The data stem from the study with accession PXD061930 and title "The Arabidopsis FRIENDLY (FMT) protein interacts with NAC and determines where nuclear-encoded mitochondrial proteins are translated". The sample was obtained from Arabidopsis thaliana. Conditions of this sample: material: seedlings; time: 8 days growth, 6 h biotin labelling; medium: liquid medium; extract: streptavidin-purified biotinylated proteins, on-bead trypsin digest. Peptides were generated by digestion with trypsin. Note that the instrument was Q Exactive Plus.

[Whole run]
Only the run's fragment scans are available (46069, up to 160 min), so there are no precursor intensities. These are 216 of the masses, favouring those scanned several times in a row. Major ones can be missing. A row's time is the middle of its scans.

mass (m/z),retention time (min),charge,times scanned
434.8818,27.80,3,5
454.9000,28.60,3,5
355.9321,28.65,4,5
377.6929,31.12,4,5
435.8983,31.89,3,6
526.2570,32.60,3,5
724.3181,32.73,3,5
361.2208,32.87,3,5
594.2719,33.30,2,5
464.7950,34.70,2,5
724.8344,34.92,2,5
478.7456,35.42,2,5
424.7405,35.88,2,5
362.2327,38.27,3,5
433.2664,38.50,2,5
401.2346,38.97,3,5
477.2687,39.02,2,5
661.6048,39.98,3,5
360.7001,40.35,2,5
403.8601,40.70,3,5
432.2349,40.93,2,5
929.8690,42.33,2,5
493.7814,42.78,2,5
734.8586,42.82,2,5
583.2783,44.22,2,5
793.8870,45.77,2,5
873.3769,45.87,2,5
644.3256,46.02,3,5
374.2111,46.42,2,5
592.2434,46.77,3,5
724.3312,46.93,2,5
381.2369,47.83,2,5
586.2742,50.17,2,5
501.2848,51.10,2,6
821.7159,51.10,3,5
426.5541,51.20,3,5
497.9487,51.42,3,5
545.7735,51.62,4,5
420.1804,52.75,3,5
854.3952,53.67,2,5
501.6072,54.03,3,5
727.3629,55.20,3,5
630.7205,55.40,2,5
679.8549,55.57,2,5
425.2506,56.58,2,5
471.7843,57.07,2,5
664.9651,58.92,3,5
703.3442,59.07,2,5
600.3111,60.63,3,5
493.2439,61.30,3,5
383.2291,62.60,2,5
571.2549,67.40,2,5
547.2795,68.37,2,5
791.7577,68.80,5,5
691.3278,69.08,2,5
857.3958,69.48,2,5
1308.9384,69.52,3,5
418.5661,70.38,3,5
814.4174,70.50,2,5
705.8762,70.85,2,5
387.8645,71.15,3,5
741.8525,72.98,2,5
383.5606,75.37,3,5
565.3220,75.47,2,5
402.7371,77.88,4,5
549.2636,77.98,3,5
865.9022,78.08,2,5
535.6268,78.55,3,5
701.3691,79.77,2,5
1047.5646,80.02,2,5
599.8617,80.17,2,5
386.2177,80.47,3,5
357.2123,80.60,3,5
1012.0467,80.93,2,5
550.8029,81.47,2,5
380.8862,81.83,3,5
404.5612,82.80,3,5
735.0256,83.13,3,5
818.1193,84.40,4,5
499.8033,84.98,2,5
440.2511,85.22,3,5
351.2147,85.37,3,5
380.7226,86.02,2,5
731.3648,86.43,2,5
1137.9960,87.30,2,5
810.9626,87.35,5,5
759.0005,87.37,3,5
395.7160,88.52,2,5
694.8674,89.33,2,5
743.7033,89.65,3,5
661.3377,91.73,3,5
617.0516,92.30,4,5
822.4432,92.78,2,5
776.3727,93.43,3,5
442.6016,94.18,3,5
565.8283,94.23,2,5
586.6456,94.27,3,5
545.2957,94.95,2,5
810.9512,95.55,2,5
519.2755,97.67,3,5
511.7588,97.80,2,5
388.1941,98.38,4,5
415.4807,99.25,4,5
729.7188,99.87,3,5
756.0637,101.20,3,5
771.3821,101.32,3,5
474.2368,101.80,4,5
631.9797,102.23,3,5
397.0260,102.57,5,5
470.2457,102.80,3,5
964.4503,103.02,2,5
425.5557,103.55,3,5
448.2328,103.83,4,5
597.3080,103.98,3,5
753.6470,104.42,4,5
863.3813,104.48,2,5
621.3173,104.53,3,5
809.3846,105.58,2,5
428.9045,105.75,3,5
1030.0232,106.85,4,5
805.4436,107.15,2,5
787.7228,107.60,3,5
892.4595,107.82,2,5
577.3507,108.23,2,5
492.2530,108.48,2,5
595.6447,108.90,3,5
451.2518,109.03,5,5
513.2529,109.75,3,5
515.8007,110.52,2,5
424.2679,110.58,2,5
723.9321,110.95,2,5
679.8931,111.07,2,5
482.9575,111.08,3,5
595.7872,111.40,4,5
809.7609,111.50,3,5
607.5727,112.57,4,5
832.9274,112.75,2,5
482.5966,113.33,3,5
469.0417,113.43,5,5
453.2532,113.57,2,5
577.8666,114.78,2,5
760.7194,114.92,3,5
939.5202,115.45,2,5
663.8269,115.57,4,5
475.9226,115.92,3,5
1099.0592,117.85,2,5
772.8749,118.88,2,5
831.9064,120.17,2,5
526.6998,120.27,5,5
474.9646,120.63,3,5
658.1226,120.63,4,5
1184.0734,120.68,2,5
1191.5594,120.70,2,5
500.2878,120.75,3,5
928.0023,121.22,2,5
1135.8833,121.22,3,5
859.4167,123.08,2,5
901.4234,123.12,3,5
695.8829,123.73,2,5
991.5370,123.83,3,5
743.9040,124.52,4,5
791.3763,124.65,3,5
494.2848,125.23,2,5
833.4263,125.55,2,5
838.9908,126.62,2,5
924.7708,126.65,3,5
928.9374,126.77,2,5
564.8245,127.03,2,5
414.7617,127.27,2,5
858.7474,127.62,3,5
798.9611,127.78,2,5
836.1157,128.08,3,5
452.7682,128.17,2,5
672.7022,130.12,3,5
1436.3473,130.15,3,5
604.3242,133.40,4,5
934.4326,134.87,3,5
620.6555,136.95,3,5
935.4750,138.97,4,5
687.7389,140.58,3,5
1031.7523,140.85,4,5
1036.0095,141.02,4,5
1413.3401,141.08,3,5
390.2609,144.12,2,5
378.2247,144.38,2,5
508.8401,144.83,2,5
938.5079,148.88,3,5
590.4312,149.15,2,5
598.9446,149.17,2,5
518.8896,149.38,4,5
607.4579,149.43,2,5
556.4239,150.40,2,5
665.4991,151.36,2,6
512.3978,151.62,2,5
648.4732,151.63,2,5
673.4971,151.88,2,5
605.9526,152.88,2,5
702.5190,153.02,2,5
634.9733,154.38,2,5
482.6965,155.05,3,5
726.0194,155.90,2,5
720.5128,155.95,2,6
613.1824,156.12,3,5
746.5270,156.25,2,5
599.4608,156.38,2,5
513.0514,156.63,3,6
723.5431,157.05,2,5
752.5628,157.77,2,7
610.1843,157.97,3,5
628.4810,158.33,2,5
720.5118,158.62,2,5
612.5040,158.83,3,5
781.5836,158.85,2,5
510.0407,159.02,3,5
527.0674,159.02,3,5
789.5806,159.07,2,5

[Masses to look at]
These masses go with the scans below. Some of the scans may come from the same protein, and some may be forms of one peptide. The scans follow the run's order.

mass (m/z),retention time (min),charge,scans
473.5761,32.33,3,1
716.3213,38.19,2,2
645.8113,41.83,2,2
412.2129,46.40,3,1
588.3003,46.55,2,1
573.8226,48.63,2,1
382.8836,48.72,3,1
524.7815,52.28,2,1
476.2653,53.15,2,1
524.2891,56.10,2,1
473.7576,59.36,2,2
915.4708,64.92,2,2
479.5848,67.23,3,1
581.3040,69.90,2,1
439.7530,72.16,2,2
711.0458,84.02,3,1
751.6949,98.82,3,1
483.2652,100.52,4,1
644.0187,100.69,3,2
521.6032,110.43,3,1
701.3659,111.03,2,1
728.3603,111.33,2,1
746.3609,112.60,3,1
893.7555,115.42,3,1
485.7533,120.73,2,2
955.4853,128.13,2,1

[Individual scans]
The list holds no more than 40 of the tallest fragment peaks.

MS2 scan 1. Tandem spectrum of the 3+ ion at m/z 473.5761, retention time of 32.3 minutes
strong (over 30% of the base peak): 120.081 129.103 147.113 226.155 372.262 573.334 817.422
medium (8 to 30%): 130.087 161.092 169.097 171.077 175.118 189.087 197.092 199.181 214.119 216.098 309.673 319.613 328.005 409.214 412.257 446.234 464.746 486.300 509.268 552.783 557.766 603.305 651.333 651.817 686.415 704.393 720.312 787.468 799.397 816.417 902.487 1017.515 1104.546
Peaks accounted for: 147.113 y1 +K; 372.262 y3 +PK; 486.300 y4 +N; 573.334 y5 +S; 686.415 y6 +L; 787.468 y7 +T; 902.487 y8 +D; 1017.515 y9 +D; 509.268 y9^2; 1104.546 y10 +S; 552.783 y10^2; 603.305 y11^2 +T; 214.119 b2 +VN; 129.103 y1-H2O; 130.087 y1-NH3; 651.333 y12-H2O^2; 651.817 y12-NH3^2; 197.092 b2-NH3; 161.092 int(TS-CO); 171.077 int(TS-H2O); 189.087 int(TS); 216.098 int(NT); 226.155 int(PK)
What it could be: {"VNTSDDTLSNPKK": "99%"}

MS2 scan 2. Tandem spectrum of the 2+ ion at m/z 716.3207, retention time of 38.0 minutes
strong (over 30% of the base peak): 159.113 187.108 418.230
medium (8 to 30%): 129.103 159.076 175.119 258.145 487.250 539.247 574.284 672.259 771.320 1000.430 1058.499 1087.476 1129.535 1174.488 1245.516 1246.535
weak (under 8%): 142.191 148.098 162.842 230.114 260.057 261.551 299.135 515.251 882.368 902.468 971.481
Peaks accounted for: 418.230 y4; 672.259 y6 +SS(ph); 771.320 y7 +V; 1000.430 y9 +TQ; 1087.476 y10 +S; 1174.488 y11 +S; 1245.516 y12 +A; 187.108 b2 +SV; 258.145 b3 +A; 129.103 y1-H2O; 487.250 y5-H3PO4; 574.284 y6-H3PO4; 882.368 y8-NH3; 902.468 y9-H3PO4; 515.251 b6-H2O; 159.113 a2; 159.076 int(AS); 230.114 int(TQ)
What it could be: {"SVASSTQVSS(ph)PSSK": "95%"}

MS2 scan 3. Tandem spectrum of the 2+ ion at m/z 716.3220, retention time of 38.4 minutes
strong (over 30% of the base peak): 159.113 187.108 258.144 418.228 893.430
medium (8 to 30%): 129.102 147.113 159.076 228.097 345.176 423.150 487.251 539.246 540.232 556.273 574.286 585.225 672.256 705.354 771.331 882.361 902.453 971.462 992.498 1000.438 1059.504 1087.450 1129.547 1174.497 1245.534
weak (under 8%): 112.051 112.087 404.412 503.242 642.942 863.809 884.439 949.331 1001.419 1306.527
Same precursor as scan 2 and at about the same time. The peaks in common include that scan's b2, b3, y4, y6, y7, y9, y11 and y12.
Peaks accounted for: 147.113 y1 +K; 418.228 y4 +PSS; 585.225 y5 +S(ph); 672.256 y6 +S; 771.331 y7 +V; 1000.438 y9 +TQ; 1087.450 y10 +S; 1174.497 y11 +S; 1245.534 y12 +A; 187.108 b2 +SV; 258.144 b3 +A; 345.176 b4 +S; 129.102 y1-H2O; 487.251 y5-H3PO4; 574.286 y6-H3PO4; 882.361 y8-NH3; 902.453 y9-H3PO4; 159.113 a2; 159.076 int(AS)
What it could be: {"SVASSTQVSS(ph)PSSK": "98%"}

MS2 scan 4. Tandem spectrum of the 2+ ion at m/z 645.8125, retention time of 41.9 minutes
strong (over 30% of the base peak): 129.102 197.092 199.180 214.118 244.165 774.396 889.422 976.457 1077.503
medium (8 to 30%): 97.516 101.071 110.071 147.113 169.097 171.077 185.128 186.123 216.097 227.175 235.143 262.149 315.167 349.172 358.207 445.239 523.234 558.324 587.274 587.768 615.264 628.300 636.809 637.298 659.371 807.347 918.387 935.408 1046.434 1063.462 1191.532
Against scan 1, this peptide measures about 128.10 Da lighter. Recurring here: that scan's b2 and y1. Moved by the same mass: that scan's y3 to 244.165 (y2 here), y4 to 358.207 (y3 here), y5 to 445.239 (y4 here), y6 to 558.324 (y5 here), y7 to 659.371 (y6 here).
Peaks accounted for: 147.113 y1 +K; 244.165 y2 +P; 358.207 y3 +N; 445.239 y4 +S; 558.324 y5 +L; 659.371 y6 +T; 774.396 y7 +D; 889.422 y8 +D; 976.457 y9 +S; 1077.503 y10 +T; 214.118 b2 +VN; 315.167 b3 +T; 129.102 y1-H2O; 587.274 y11-H2O^2; 587.768 y11-NH3^2; 197.092 b2-NH3; 186.123 a2; 636.809 precursor-H2O^2; 637.298 precursor-NH3^2; 216.097 int(NT)
What it could be: {"VNTSDDTLSNPK": "99%"}

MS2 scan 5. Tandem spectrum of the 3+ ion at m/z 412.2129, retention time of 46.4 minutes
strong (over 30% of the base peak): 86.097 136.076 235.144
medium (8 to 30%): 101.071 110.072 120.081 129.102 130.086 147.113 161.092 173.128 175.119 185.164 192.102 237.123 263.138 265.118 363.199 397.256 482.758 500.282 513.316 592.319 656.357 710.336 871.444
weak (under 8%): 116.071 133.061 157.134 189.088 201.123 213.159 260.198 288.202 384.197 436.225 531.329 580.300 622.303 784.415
Peaks accounted for: 147.113 y1 +K; 260.198 y2 +L; 397.256 y3 +H; 656.357 y5 +MQ; 784.415 y6 +Q; 871.444 y7 +S; 436.225 y7^2; 263.138 b2 +VY; 129.102 y1-H2O; 130.086 y1-NH3; 384.197 y6-NH3^2; 235.144 a2; 161.092 int(TS-CO); 189.088 int(TS); 237.123 int(YT-CO); 265.118 int(YT); 86.097 imm(L/I); 101.071 imm(Q); 110.072 imm(H); 136.076 imm(Y)
What it could be: {"VYTSQMQHLK": "99%"}

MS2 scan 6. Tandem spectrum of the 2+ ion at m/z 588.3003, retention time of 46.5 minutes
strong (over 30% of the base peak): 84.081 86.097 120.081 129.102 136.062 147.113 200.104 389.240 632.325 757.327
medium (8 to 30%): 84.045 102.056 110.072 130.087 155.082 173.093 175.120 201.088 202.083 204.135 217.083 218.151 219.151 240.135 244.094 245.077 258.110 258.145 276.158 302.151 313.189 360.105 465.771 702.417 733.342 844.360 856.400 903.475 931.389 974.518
Peaks accounted for: 147.113 y1 +K; 632.325 y6; 903.475 y9 +GTL; 974.518 y10 +A; 202.083 b2 +NS; 129.102 y1-H2O; 130.087 y1-NH3; 84.081 imm(K-NH3); 86.097 imm(L/I)
What it could be: {"NSAGTLPSSVDK": "90%"}

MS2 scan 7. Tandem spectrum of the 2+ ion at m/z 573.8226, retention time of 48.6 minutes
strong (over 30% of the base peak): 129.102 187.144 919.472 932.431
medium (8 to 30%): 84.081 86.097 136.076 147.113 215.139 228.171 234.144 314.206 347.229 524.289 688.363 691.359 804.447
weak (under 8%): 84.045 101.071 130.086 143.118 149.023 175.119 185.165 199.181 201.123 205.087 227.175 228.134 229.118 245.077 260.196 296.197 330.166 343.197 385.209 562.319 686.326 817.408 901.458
Peaks accounted for: 147.113 y1 +K; 234.144 y2 +S; 347.229 y3 +L; 562.319 y5 +SQ; 691.359 y6 +E; 804.447 y7 +L; 919.472 y8 +D; 524.289 y9^2 +K; 228.171 b2 +VK; 343.197 b3 +D; 129.102 y1-H2O; 130.086 y1-NH3; 901.458 y8-H2O; 84.045 imm(E-H2O); 84.081 imm(K-NH3); 86.097 imm(L/I); 101.071 imm(Q)
What it could be: {"VKDLESQLSK": "99%"}
Probably mixed in: TLDEGDQGALK, 2+, precursor 573.79. Ions: 215.139 b2; 260.196 y2; 330.166 b3; 688.363 y7; 817.408 y8; 932.431 y9

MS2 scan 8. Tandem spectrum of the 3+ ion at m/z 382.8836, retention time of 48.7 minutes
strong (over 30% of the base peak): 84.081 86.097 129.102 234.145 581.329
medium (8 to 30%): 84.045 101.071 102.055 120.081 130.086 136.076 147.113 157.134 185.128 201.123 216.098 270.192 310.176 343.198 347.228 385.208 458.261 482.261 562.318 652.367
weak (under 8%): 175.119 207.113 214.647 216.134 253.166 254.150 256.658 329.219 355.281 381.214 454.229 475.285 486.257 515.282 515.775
Same neutral mass as scan 7, at another charge and at about the same time. Shared peaks include that scan's b3, y1, y2, y3 and y5.
Peaks accounted for: 147.113 y1 +K; 234.145 y2 +S; 347.228 y3 +L; 475.285 y4 +Q; 562.318 y5 +S; 343.198 b3 +VKD; 129.102 y1-H2O; 130.086 y1-NH3; 216.134 y2-H2O; 329.219 y3-H2O; 458.261 y4-NH3; 515.282 y9-H2O^2; 515.775 y9-NH3^2; 486.257 int(KDLE); 84.045 imm(E-H2O); 84.081 imm(K-NH3); 86.097 imm(L/I); 101.071 imm(Q); 102.055 imm(E)
What it could be: {"VKDLESQLSK": "99%"}

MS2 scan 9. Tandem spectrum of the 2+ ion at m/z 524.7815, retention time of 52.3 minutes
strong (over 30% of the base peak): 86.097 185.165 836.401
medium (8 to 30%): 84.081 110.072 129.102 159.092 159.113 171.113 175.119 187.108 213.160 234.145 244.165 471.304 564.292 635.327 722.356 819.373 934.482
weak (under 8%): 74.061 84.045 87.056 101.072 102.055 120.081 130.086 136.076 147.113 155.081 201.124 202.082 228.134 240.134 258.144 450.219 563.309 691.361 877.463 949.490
Peaks accounted for: 175.119 y1 +R; 564.292 y4 +FQN; 635.327 y5 +A; 722.356 y6 +S; 836.401 y7 +N; 949.490 y8 +L; 213.160 b2 +VL; 819.373 y7-NH3; 185.165 a2; 202.082 int(NS); 228.134 int(LN); 84.045 imm(Q-NH3); 86.097 imm(L/I); 87.056 imm(N); 101.072 imm(Q); 120.081 imm(F)
What it could be: {"VLNSAFQNR": "99%"}

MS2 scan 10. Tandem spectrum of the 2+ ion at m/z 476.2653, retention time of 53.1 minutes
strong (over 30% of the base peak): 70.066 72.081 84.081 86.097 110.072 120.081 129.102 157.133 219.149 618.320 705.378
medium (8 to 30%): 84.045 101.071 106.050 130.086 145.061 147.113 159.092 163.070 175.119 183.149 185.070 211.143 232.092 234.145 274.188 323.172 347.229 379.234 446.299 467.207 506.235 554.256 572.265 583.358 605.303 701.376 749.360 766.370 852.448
Peaks accounted for: 147.113 y1 +K; 234.145 y2 +S; 347.229 y3 +L; 446.299 y4 +V; 583.358 y5 +H; 506.235 b5; 605.303 b6 +V; 129.102 y1-H2O; 130.086 y1-NH3; 84.045 a1; 72.081 imm(V); 84.081 imm(K-NH3); 86.097 imm(L/I); 101.071 imm(Q); 110.072 imm(H)
What it could be: {"(pyro)-QASVHVLSK": "99%"}

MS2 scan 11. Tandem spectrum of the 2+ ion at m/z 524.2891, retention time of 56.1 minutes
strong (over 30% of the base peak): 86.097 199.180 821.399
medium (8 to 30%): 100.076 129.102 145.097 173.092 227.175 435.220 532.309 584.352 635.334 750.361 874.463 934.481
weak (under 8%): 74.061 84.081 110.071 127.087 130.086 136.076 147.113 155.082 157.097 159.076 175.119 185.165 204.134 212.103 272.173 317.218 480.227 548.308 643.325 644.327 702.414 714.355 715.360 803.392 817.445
Peaks accounted for: 147.113 y1 +K; 435.220 y5; 548.308 y6 +L; 635.334 y7 +S; 750.361 y8 +D; 821.399 y9 +A; 934.481 y10 +L; 227.175 b2 +IL; 129.102 y1-H2O; 130.086 y1-NH3; 803.392 y9-H2O; 199.180 a2; 84.081 imm(K-NH3); 86.097 imm(L/I)
What it could be: {"ILADSLGGSSK": "99%"}
Probably mixed in: ATGDGLSQLGK, 2+, precursor 523.78. Ions: 173.092 b2; 204.134 y2; 317.218 y3; 532.309 y5; 702.414 y7; 817.445 y8; 874.463 y9

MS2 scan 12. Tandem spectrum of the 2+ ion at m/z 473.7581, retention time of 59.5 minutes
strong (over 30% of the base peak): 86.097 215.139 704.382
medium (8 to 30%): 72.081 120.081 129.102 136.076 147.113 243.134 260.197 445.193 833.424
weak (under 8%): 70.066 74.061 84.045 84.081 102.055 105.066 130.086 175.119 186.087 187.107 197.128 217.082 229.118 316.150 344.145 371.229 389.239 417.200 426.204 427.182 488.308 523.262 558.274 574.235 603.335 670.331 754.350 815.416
Peaks accounted for: 147.113 y1 +K; 260.197 y2 +I; 389.239 y3 +E; 488.308 y4 +V; 603.335 y5 +D; 704.382 y6 +T; 833.424 y7 +E; 243.134 b2 +LE; 558.274 b5 +TDV; 129.102 y1-H2O; 130.086 y1-NH3; 371.229 y3-H2O; 815.416 y7-H2O; 215.139 a2; 217.082 int(TD); 229.118 int(VE); 316.150 int(TDV); 344.145 int(DVE); 445.193 int(ETDV); 72.081 imm(V); 74.061 imm(T); 84.045 imm(E-H2O); 84.081 imm(K-NH3); 86.097 imm(L/I); 102.055 imm(E)
What it could be: {"LETDVEIK": "99%"}

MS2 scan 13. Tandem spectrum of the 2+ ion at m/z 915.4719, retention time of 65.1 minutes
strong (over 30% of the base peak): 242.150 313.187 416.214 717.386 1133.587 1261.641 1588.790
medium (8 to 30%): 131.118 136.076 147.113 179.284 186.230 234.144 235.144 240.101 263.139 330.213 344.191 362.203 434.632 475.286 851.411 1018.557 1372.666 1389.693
Peaks accounted for: 147.113 y1 +K; 234.144 y2 +S; 362.203 y3 +Q; 475.286 y4 +L; 717.386 y6 +QN; 1018.557 y9 +STI; 1133.587 y10 +D; 1261.641 y11 +Q; 1389.693 y12 +Q; 1588.790 y14 +AQ; 242.150 b2 +LQ; 313.187 b3 +A; 344.191 y3-H2O; 1372.666 y12-NH3
What it could be: {"LQAQQQDSTIQNLQSK": "99%"}

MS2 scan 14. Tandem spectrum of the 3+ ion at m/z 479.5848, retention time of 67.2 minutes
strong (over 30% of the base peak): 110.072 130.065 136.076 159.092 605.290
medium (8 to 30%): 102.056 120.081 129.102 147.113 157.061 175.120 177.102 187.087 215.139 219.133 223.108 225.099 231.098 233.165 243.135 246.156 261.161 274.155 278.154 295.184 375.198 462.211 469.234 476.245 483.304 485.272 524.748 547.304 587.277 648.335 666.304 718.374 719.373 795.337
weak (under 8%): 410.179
Peaks accounted for: 175.120 y1 +R; 246.156 y2 +A; 375.198 y3 +E; 476.245 y4 +T; 605.290 y5 +E; 718.374 y6 +L; 485.272 b4; 648.335 b5 +Y; 719.373 b6 +A; 587.277 y5-H2O; 102.056 imm(E); 136.076 imm(Y)
What it could be: {"KLDQYALETEAR": "99%"}

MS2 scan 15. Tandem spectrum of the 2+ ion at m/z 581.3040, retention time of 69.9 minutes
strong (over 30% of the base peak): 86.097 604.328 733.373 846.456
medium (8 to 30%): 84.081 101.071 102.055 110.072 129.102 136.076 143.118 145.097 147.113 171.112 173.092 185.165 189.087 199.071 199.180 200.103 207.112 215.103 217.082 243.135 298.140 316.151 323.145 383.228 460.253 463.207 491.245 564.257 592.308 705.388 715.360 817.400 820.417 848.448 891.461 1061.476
Peaks accounted for: 147.113 y1 +K; 491.245 y4 +SQE; 604.328 y5 +L; 733.373 y6 +E; 846.456 y7 +I; 217.082 b2 +ES; 316.151 b3 +V; 129.102 y1-H2O; 715.360 y6-H2O; 199.071 b2-H2O; 298.140 b3-H2O; 102.055 a1; 189.087 a2; 243.135 int(IE); 84.081 imm(K-NH3); 86.097 imm(L/I); 101.071 imm(Q)
What it could be: {"ESVIELSQEK": "99%"}
Probably mixed in: TAVADIPYGGAK, 2+, precursor 581.81. Ions: 173.092 b2; 592.308 y6; 705.388 y7; 820.417 y8; 891.461 y9

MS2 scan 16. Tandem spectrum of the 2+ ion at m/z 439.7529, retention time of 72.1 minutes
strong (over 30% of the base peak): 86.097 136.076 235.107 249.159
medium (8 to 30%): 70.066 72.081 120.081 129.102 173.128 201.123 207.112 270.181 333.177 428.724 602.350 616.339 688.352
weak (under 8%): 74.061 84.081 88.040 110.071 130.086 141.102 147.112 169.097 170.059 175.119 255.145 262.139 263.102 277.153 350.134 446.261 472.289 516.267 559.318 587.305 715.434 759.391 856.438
Peaks accounted for: 147.112 y1 +K; 262.139 y2 +D; 333.177 y3 +A; 446.261 y4 +L; 602.350 y6 +GV; 715.434 y7 +L; 277.153 b2 +YL; 129.102 y1-H2O; 130.086 y1-NH3; 249.159 a2; 270.181 int(LGV); 72.081 imm(V); 84.081 imm(K-NH3); 86.097 imm(L/I); 88.040 imm(D); 136.076 imm(Y)
What it could be: {"YLGVLADK": "99%"}
Probably mixed in: YADIPATAGHFR, 3+, precursor 440.22. Ions: 175.119 y1; 235.107 b2; 350.134 b3; 516.267 y4; 587.305 y5; 688.352 y6; 759.391 y7; 856.438 y8

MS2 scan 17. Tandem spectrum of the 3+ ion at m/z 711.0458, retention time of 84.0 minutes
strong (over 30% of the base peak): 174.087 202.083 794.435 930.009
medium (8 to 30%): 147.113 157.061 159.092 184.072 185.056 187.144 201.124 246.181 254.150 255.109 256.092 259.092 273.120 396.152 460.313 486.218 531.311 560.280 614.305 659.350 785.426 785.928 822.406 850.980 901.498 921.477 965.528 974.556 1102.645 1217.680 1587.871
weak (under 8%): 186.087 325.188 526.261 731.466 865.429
Against scan 6, this peptide measures about 955.53 Da heavier. The peaks in common include scan 6's b2 and y1. Moved by the same mass: scan 6's y6 to 1587.871 (y15 here).
Peaks accounted for: 147.113 y1 +K; 246.181 y2 +V; 460.313 y4 +TL; 731.466 y7 +GTI; 974.556 y9 +NE; 1102.645 y10 +K; 1217.680 y11 +D; 1587.871 y15; 794.435 y15^2; 850.980 y16^2 +L; 901.498 y17^2 +T; 930.009 y18^2 +G; 965.528 y19^2 +A; 202.083 b2 +NS; 273.120 b3 +A; 785.426 y15-H2O^2; 785.928 y15-NH3^2; 184.072 b2-H2O; 185.056 b2-NH3; 255.109 b3-H2O; 256.092 b3-NH3; 526.261 b6-H2O; 174.087 a2; 486.218 int(PSSVD)
What it could be: {"NSAGTLPSSVDKNEGTITLVK": "99%"}

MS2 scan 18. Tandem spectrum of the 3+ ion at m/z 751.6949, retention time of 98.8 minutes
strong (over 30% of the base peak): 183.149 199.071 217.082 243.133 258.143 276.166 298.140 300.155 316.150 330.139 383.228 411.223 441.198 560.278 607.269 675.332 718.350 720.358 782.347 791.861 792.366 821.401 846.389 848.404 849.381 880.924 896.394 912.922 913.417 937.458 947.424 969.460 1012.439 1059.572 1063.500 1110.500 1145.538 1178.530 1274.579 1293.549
Peaks accounted for: 782.347 y6; 896.394 y7 +N; 1110.500 y9 +VD; 791.861 y13^2; 848.404 y14^2 +L; 912.922 y15^2 +E; 969.460 y16^2 +I; 217.082 b2 +ES; 316.150 b3 +V; 718.350 y6-CH4SO; 947.424 y8-CH4SO; 880.924 y15-CH4SO^2; 199.071 b2-H2O; 298.140 b3-H2O; 411.223 b4-H2O; 792.366 y13^2 isotope; 913.417 y15^2 isotope
What it could be: {"ESVIELSQEKVDNPSEFM(ox)R": "90%"}

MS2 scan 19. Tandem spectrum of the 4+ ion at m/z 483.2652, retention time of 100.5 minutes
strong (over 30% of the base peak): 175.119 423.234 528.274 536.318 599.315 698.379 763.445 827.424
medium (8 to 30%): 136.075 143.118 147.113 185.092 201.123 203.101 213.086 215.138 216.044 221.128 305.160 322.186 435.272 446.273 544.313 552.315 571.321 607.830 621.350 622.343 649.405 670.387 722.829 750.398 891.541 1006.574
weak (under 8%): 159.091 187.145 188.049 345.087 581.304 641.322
Peaks accounted for: 175.119 y1 +R; 322.186 y2 +F; 423.234 y3 +T; 536.318 y4 +I; 649.405 y5 +L; 763.445 y6 +N; 891.541 y7 +K; 446.273 y7^2; 1006.574 y8 +D; 552.315 y9^2 +P; 528.274 b4; 599.315 b5 +A; 698.379 b6 +V; 827.424 b7 +E; 641.322 b11^2; 305.160 y2-NH3; 607.830 y10-H2O^2; 581.304 b5-H2O; 571.321 a5; 670.387 a6; 185.092 int(PD-CO); 187.145 int(IT-CO); 213.086 int(PD); 215.138 int(IT)
What it could be: {"ERIEAVEPDKNLITFR": "99%"}

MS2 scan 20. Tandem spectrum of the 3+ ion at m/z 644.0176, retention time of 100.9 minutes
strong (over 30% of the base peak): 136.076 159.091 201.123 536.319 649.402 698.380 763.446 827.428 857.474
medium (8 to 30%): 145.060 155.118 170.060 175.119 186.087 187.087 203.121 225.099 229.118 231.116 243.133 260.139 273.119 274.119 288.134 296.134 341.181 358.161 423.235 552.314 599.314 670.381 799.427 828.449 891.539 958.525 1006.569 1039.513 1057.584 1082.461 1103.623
The same neutral mass as scan 19, in a different charge state and at about the same time. Shared peaks include scan 19's y1, y3, y4, y5, y6, y7, y8 and y9^2.
Peaks accounted for: 175.119 y1 +R; 423.235 y3 +TF; 536.319 y4 +I; 649.402 y5 +L; 763.446 y6 +N; 891.539 y7 +K; 1006.569 y8 +D; 1103.623 y9 +P; 552.314 y9^2; 599.314 b5; 698.380 b6 +V; 827.428 b7 +E; 1039.513 b9 +PD; 341.181 b6-NH3^2; 799.427 a7; 201.123 int(VE-CO); 229.118 int(VE); 243.133 int(IE)
What it could be: {"ERIEAVEPDKNLITFR": "98%"}

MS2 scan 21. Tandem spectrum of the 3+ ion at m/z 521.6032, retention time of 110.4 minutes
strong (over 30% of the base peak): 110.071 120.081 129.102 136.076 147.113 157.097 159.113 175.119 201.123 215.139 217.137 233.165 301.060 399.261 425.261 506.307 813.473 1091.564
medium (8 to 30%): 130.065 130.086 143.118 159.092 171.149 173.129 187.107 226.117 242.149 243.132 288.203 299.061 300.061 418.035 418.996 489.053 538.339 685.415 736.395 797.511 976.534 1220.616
Peaks accounted for: 175.119 y1 +R; 288.203 y2 +L; 425.261 y3 +H; 685.415 y5 +FI; 813.473 y7 +GA; 976.534 y8 +Y; 1091.564 y9 +D; 1220.616 y10 +E; 157.097 b2 +VG; 226.117 b3-H2O; 129.102 a2; 159.113 int(SV-CO); 187.107 int(SV); 110.071 imm(H); 120.081 imm(F); 136.076 imm(Y)
What it could be: {"VGSVEDYGAFIHLR": "99%"}

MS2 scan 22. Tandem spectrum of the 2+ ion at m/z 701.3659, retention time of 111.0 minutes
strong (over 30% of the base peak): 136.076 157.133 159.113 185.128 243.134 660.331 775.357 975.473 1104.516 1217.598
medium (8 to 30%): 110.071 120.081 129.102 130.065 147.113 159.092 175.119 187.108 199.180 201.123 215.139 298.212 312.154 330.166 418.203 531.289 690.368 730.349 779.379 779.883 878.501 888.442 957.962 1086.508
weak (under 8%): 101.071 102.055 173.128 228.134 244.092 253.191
Peaks accounted for: 175.119 y1 +R; 418.203 y3 +NE; 531.289 y4 +L; 660.331 y5 +E; 775.357 y6 +D; 888.442 y7 +L; 975.473 y8 +S; 1104.516 y9 +E; 1217.598 y10 +L; 185.128 b2 +AL; 298.212 b3 +L; 1086.508 y9-H2O; 157.133 a2; 173.128 int(SL-CO); 201.123 int(SL); 215.139 int(LE-CO); 228.134 int(LN); 243.134 int(LE); 244.092 int(NE); 312.154 int(LES-H2O); 330.166 int(LES); 102.055 imm(E)
What it could be: {"ALLESLDELNER": "99%"}

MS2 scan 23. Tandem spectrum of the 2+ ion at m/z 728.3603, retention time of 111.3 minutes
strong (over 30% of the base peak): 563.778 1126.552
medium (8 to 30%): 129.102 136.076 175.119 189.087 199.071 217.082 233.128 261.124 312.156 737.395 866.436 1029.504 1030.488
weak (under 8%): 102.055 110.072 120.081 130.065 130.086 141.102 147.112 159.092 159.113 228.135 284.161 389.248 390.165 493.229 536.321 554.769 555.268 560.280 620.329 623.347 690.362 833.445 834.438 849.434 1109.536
Peaks accounted for: 175.119 y1 +R; 389.248 y3 +LT; 536.321 y4 +F; 623.347 y5 +S; 737.395 y6 +N; 866.436 y7 +E; 1029.504 y8 +Y; 1126.552 y9 +P; 563.778 y9^2; 620.329 y10^2 +I; 217.082 b2 +DT; 1109.536 y9-NH3; 554.769 y9-H2O^2; 555.268 y9-NH3^2; 199.071 b2-H2O; 312.156 b3-H2O; 189.087 a2; 233.128 int(PY-CO); 261.124 int(PY); 390.165 int(PYE); 102.055 imm(E); 120.081 imm(F); 136.076 imm(Y)
What it could be: {"DTIPYENSFLTR": "99%"}

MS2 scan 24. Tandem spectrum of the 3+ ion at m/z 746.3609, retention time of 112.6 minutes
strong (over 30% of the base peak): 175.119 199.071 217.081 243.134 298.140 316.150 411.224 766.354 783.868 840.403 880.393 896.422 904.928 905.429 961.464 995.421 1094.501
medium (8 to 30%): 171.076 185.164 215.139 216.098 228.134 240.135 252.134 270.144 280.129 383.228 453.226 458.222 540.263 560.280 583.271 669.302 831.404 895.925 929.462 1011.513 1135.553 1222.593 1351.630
Relative to scan 18, this peptide measures about 16.00 Da lighter. The peaks in common include that scan's b2 and b3. Shifted by that mass, divided by the ion's charge: scan 18's y6 to 766.354, y7 to 880.393, y9 to 1094.501, y13^2 to 783.868, y14^2 to 840.403.
Peaks accounted for: 175.119 y1 +R; 453.226 y3 +FM; 669.302 y5 +SE; 766.354 y6 +P; 880.393 y7 +N; 995.421 y8 +D; 1094.501 y9 +V; 1222.593 y10 +K; 1351.630 y11 +E; 783.868 y13^2 +SQ; 840.403 y14^2 +L; 904.928 y15^2 +E; 961.464 y16^2 +I; 217.081 b2 +ES; 316.150 b3 +V; 831.404 y14-H2O^2; 895.925 y15-H2O^2; 896.422 y15-NH3^2; 199.071 b2-H2O; 298.140 b3-H2O; 411.224 b4-H2O; 540.263 b5-H2O; 215.139 int(IE-CO); 216.098 int(SQ); 243.134 int(IE); 458.222 int(ELSQ); 905.429 y15^2 isotope
What it could be: {"ESVIELSQEKVDNPSEFMR": "99%"}

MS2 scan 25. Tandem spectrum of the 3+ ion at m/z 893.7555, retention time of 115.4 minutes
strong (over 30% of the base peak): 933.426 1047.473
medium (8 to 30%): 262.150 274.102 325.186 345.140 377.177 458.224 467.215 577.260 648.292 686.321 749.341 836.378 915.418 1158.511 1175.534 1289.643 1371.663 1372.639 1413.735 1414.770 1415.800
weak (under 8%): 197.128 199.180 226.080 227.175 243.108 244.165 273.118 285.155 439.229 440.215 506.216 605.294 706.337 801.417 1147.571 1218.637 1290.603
Peaks accounted for: 262.150 y2 +SR; 377.177 y3 +D; 506.216 y4 +E; 577.260 y5 +A; 648.292 y6 +A; 749.341 y7 +T; 836.378 y8 +S; 933.426 y9 +P; 467.215 y9^2; 1047.473 y10 +N; 1175.534 y11 +Q; 1371.663 y13 +PV; 686.321 y13^2; 274.102 b3 +SDA; 345.140 b4 +A; 458.224 b5 +L; 605.294 b6 +F; 706.337 b7 +T; 915.418 y9-H2O; 1158.511 y11-NH3; 440.215 b5-H2O; 801.417 b8-H2O; 1290.603 b13-H2O; 197.128 int(PV); 243.108 int(QN); 325.186 int(PVQ); 439.229 int(PVQN)
What it could be: {"SDAALFTLEEGSSPVQNPSTAAEDSR": "99%"}

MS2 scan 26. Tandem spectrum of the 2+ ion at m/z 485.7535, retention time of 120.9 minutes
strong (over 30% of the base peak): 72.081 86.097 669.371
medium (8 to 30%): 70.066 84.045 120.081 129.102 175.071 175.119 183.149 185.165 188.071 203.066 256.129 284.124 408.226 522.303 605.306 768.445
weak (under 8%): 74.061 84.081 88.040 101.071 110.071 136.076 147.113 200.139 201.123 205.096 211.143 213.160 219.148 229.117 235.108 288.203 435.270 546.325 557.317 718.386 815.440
Peaks accounted for: 175.119 y1 +R; 288.203 y2 +I; 435.270 y3 +F; 522.303 y4 +S; 669.371 y5 +F; 768.445 y6 +V; 203.066 b2 +DS; 284.124 b3-H2O; 88.040 a1; 175.071 a2; 235.108 int(FS); 72.081 imm(V); 86.097 imm(L/I); 120.081 imm(F)
What it could be: {"DSVFSFIR": "99%"}

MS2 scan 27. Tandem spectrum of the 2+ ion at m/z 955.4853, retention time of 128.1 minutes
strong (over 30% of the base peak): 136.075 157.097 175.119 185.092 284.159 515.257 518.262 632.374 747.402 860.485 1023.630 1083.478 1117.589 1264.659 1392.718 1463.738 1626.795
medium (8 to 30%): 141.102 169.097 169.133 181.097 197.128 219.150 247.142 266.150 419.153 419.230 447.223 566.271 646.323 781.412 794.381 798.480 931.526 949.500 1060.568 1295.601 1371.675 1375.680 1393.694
Peaks accounted for: 175.119 y1 +R; 632.374 y6; 747.402 y7 +N(deam); 860.485 y8 +L; 931.526 y9 +A; 1060.568 y10 +E; 1117.589 y11 +G; 1264.659 y12 +F; 1392.718 y13 +Q; 1463.738 y14 +A; 1626.795 y15 +Y; 185.092 b2 +SP; 284.159 b3 +V; 447.223 b4 +Y; 518.262 b5 +A; 646.323 b6 +Q; 1375.680 y13-NH3; 266.150 b3-H2O; 157.097 a2; 419.230 a4; 169.133 int(PV-CO); 197.128 int(PV); 136.075 imm(Y)
What it could be: {"SPVYAQFGEALN(deam)GLSSIR": "99%"}

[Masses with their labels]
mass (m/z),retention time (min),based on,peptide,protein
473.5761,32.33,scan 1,VNTSDDTLSNPKK,KIN14B (or a close relative)
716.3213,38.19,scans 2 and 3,SVASSTQVSS(ph)PSSK,KIN14B
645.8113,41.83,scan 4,VNTSDDTLSNPK,KIN14B (or a close relative)
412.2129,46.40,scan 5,VYTSQMQHLK,KIN14B
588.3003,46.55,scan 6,NSAGTLPSSVDK,a variant or close relative of KIN14B
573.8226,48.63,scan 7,VKDLESQLSK,KIN14B
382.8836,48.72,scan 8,VKDLESQLSK,KIN14B
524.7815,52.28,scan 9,VLNSAFQNR,KIN14B
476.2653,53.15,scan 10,(pyro)-QASVHVLSK,KIN14B (or a close relative)
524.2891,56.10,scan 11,ILADSLGGSSK,KIN14B
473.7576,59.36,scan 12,LETDVEIK,MLP28
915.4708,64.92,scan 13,LQAQQQDSTIQNLQSK,KIN14B
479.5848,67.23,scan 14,KLDQYALETEAR,KIN14B
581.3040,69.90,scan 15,ESVIELSQEK,KIN14B
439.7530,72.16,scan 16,YLGVLADK,KIN14B
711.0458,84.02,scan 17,NSAGTLPSSVDKNEGTITLVK,a variant or close relative of KIN14B
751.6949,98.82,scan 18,ESVIELSQEKVDNPSEFM(ox)R,KIN14B
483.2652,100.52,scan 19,ERIEAVEPDKNLITFR,MLP28
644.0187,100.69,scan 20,ERIEAVEPDKNLITFR,MLP28
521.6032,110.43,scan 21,VGSVEDYGAFIHLR,hypothetical protein (A0A7G2ES73)
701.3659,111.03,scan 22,ALLESLDELNER,KIN14B
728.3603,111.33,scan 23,DTIPYENSFLTR,KIN14B
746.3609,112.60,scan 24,ESVIELSQEKVDNPSEFMR,KIN14B
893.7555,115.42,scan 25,SDAALFTLEEGSSPVQNPSTAAEDSR,KIN14B
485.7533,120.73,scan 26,DSVFSFIR,KIN14B (or a close relative)
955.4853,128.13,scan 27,SPVYAQFGEALN(deam)GLSSIR,ABCC1

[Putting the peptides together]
- Scans 1, 2, 3, 4, 5, 6, 7, 8, 9, 10, 11, 13, 14, 15, 16, 17, 18, 22, 23, 24, 25 and 26: 19 peptides of Kinesin-like protein KIN-14B (KIN14B, Q9FKP4) or of its close relatives.
- Scans 12, 19 and 20: 2 peptides of MLP-like protein 28 (MLP28, Q9SSK9). These scans cover residues 26-33 and 90-105 of its 335 residues.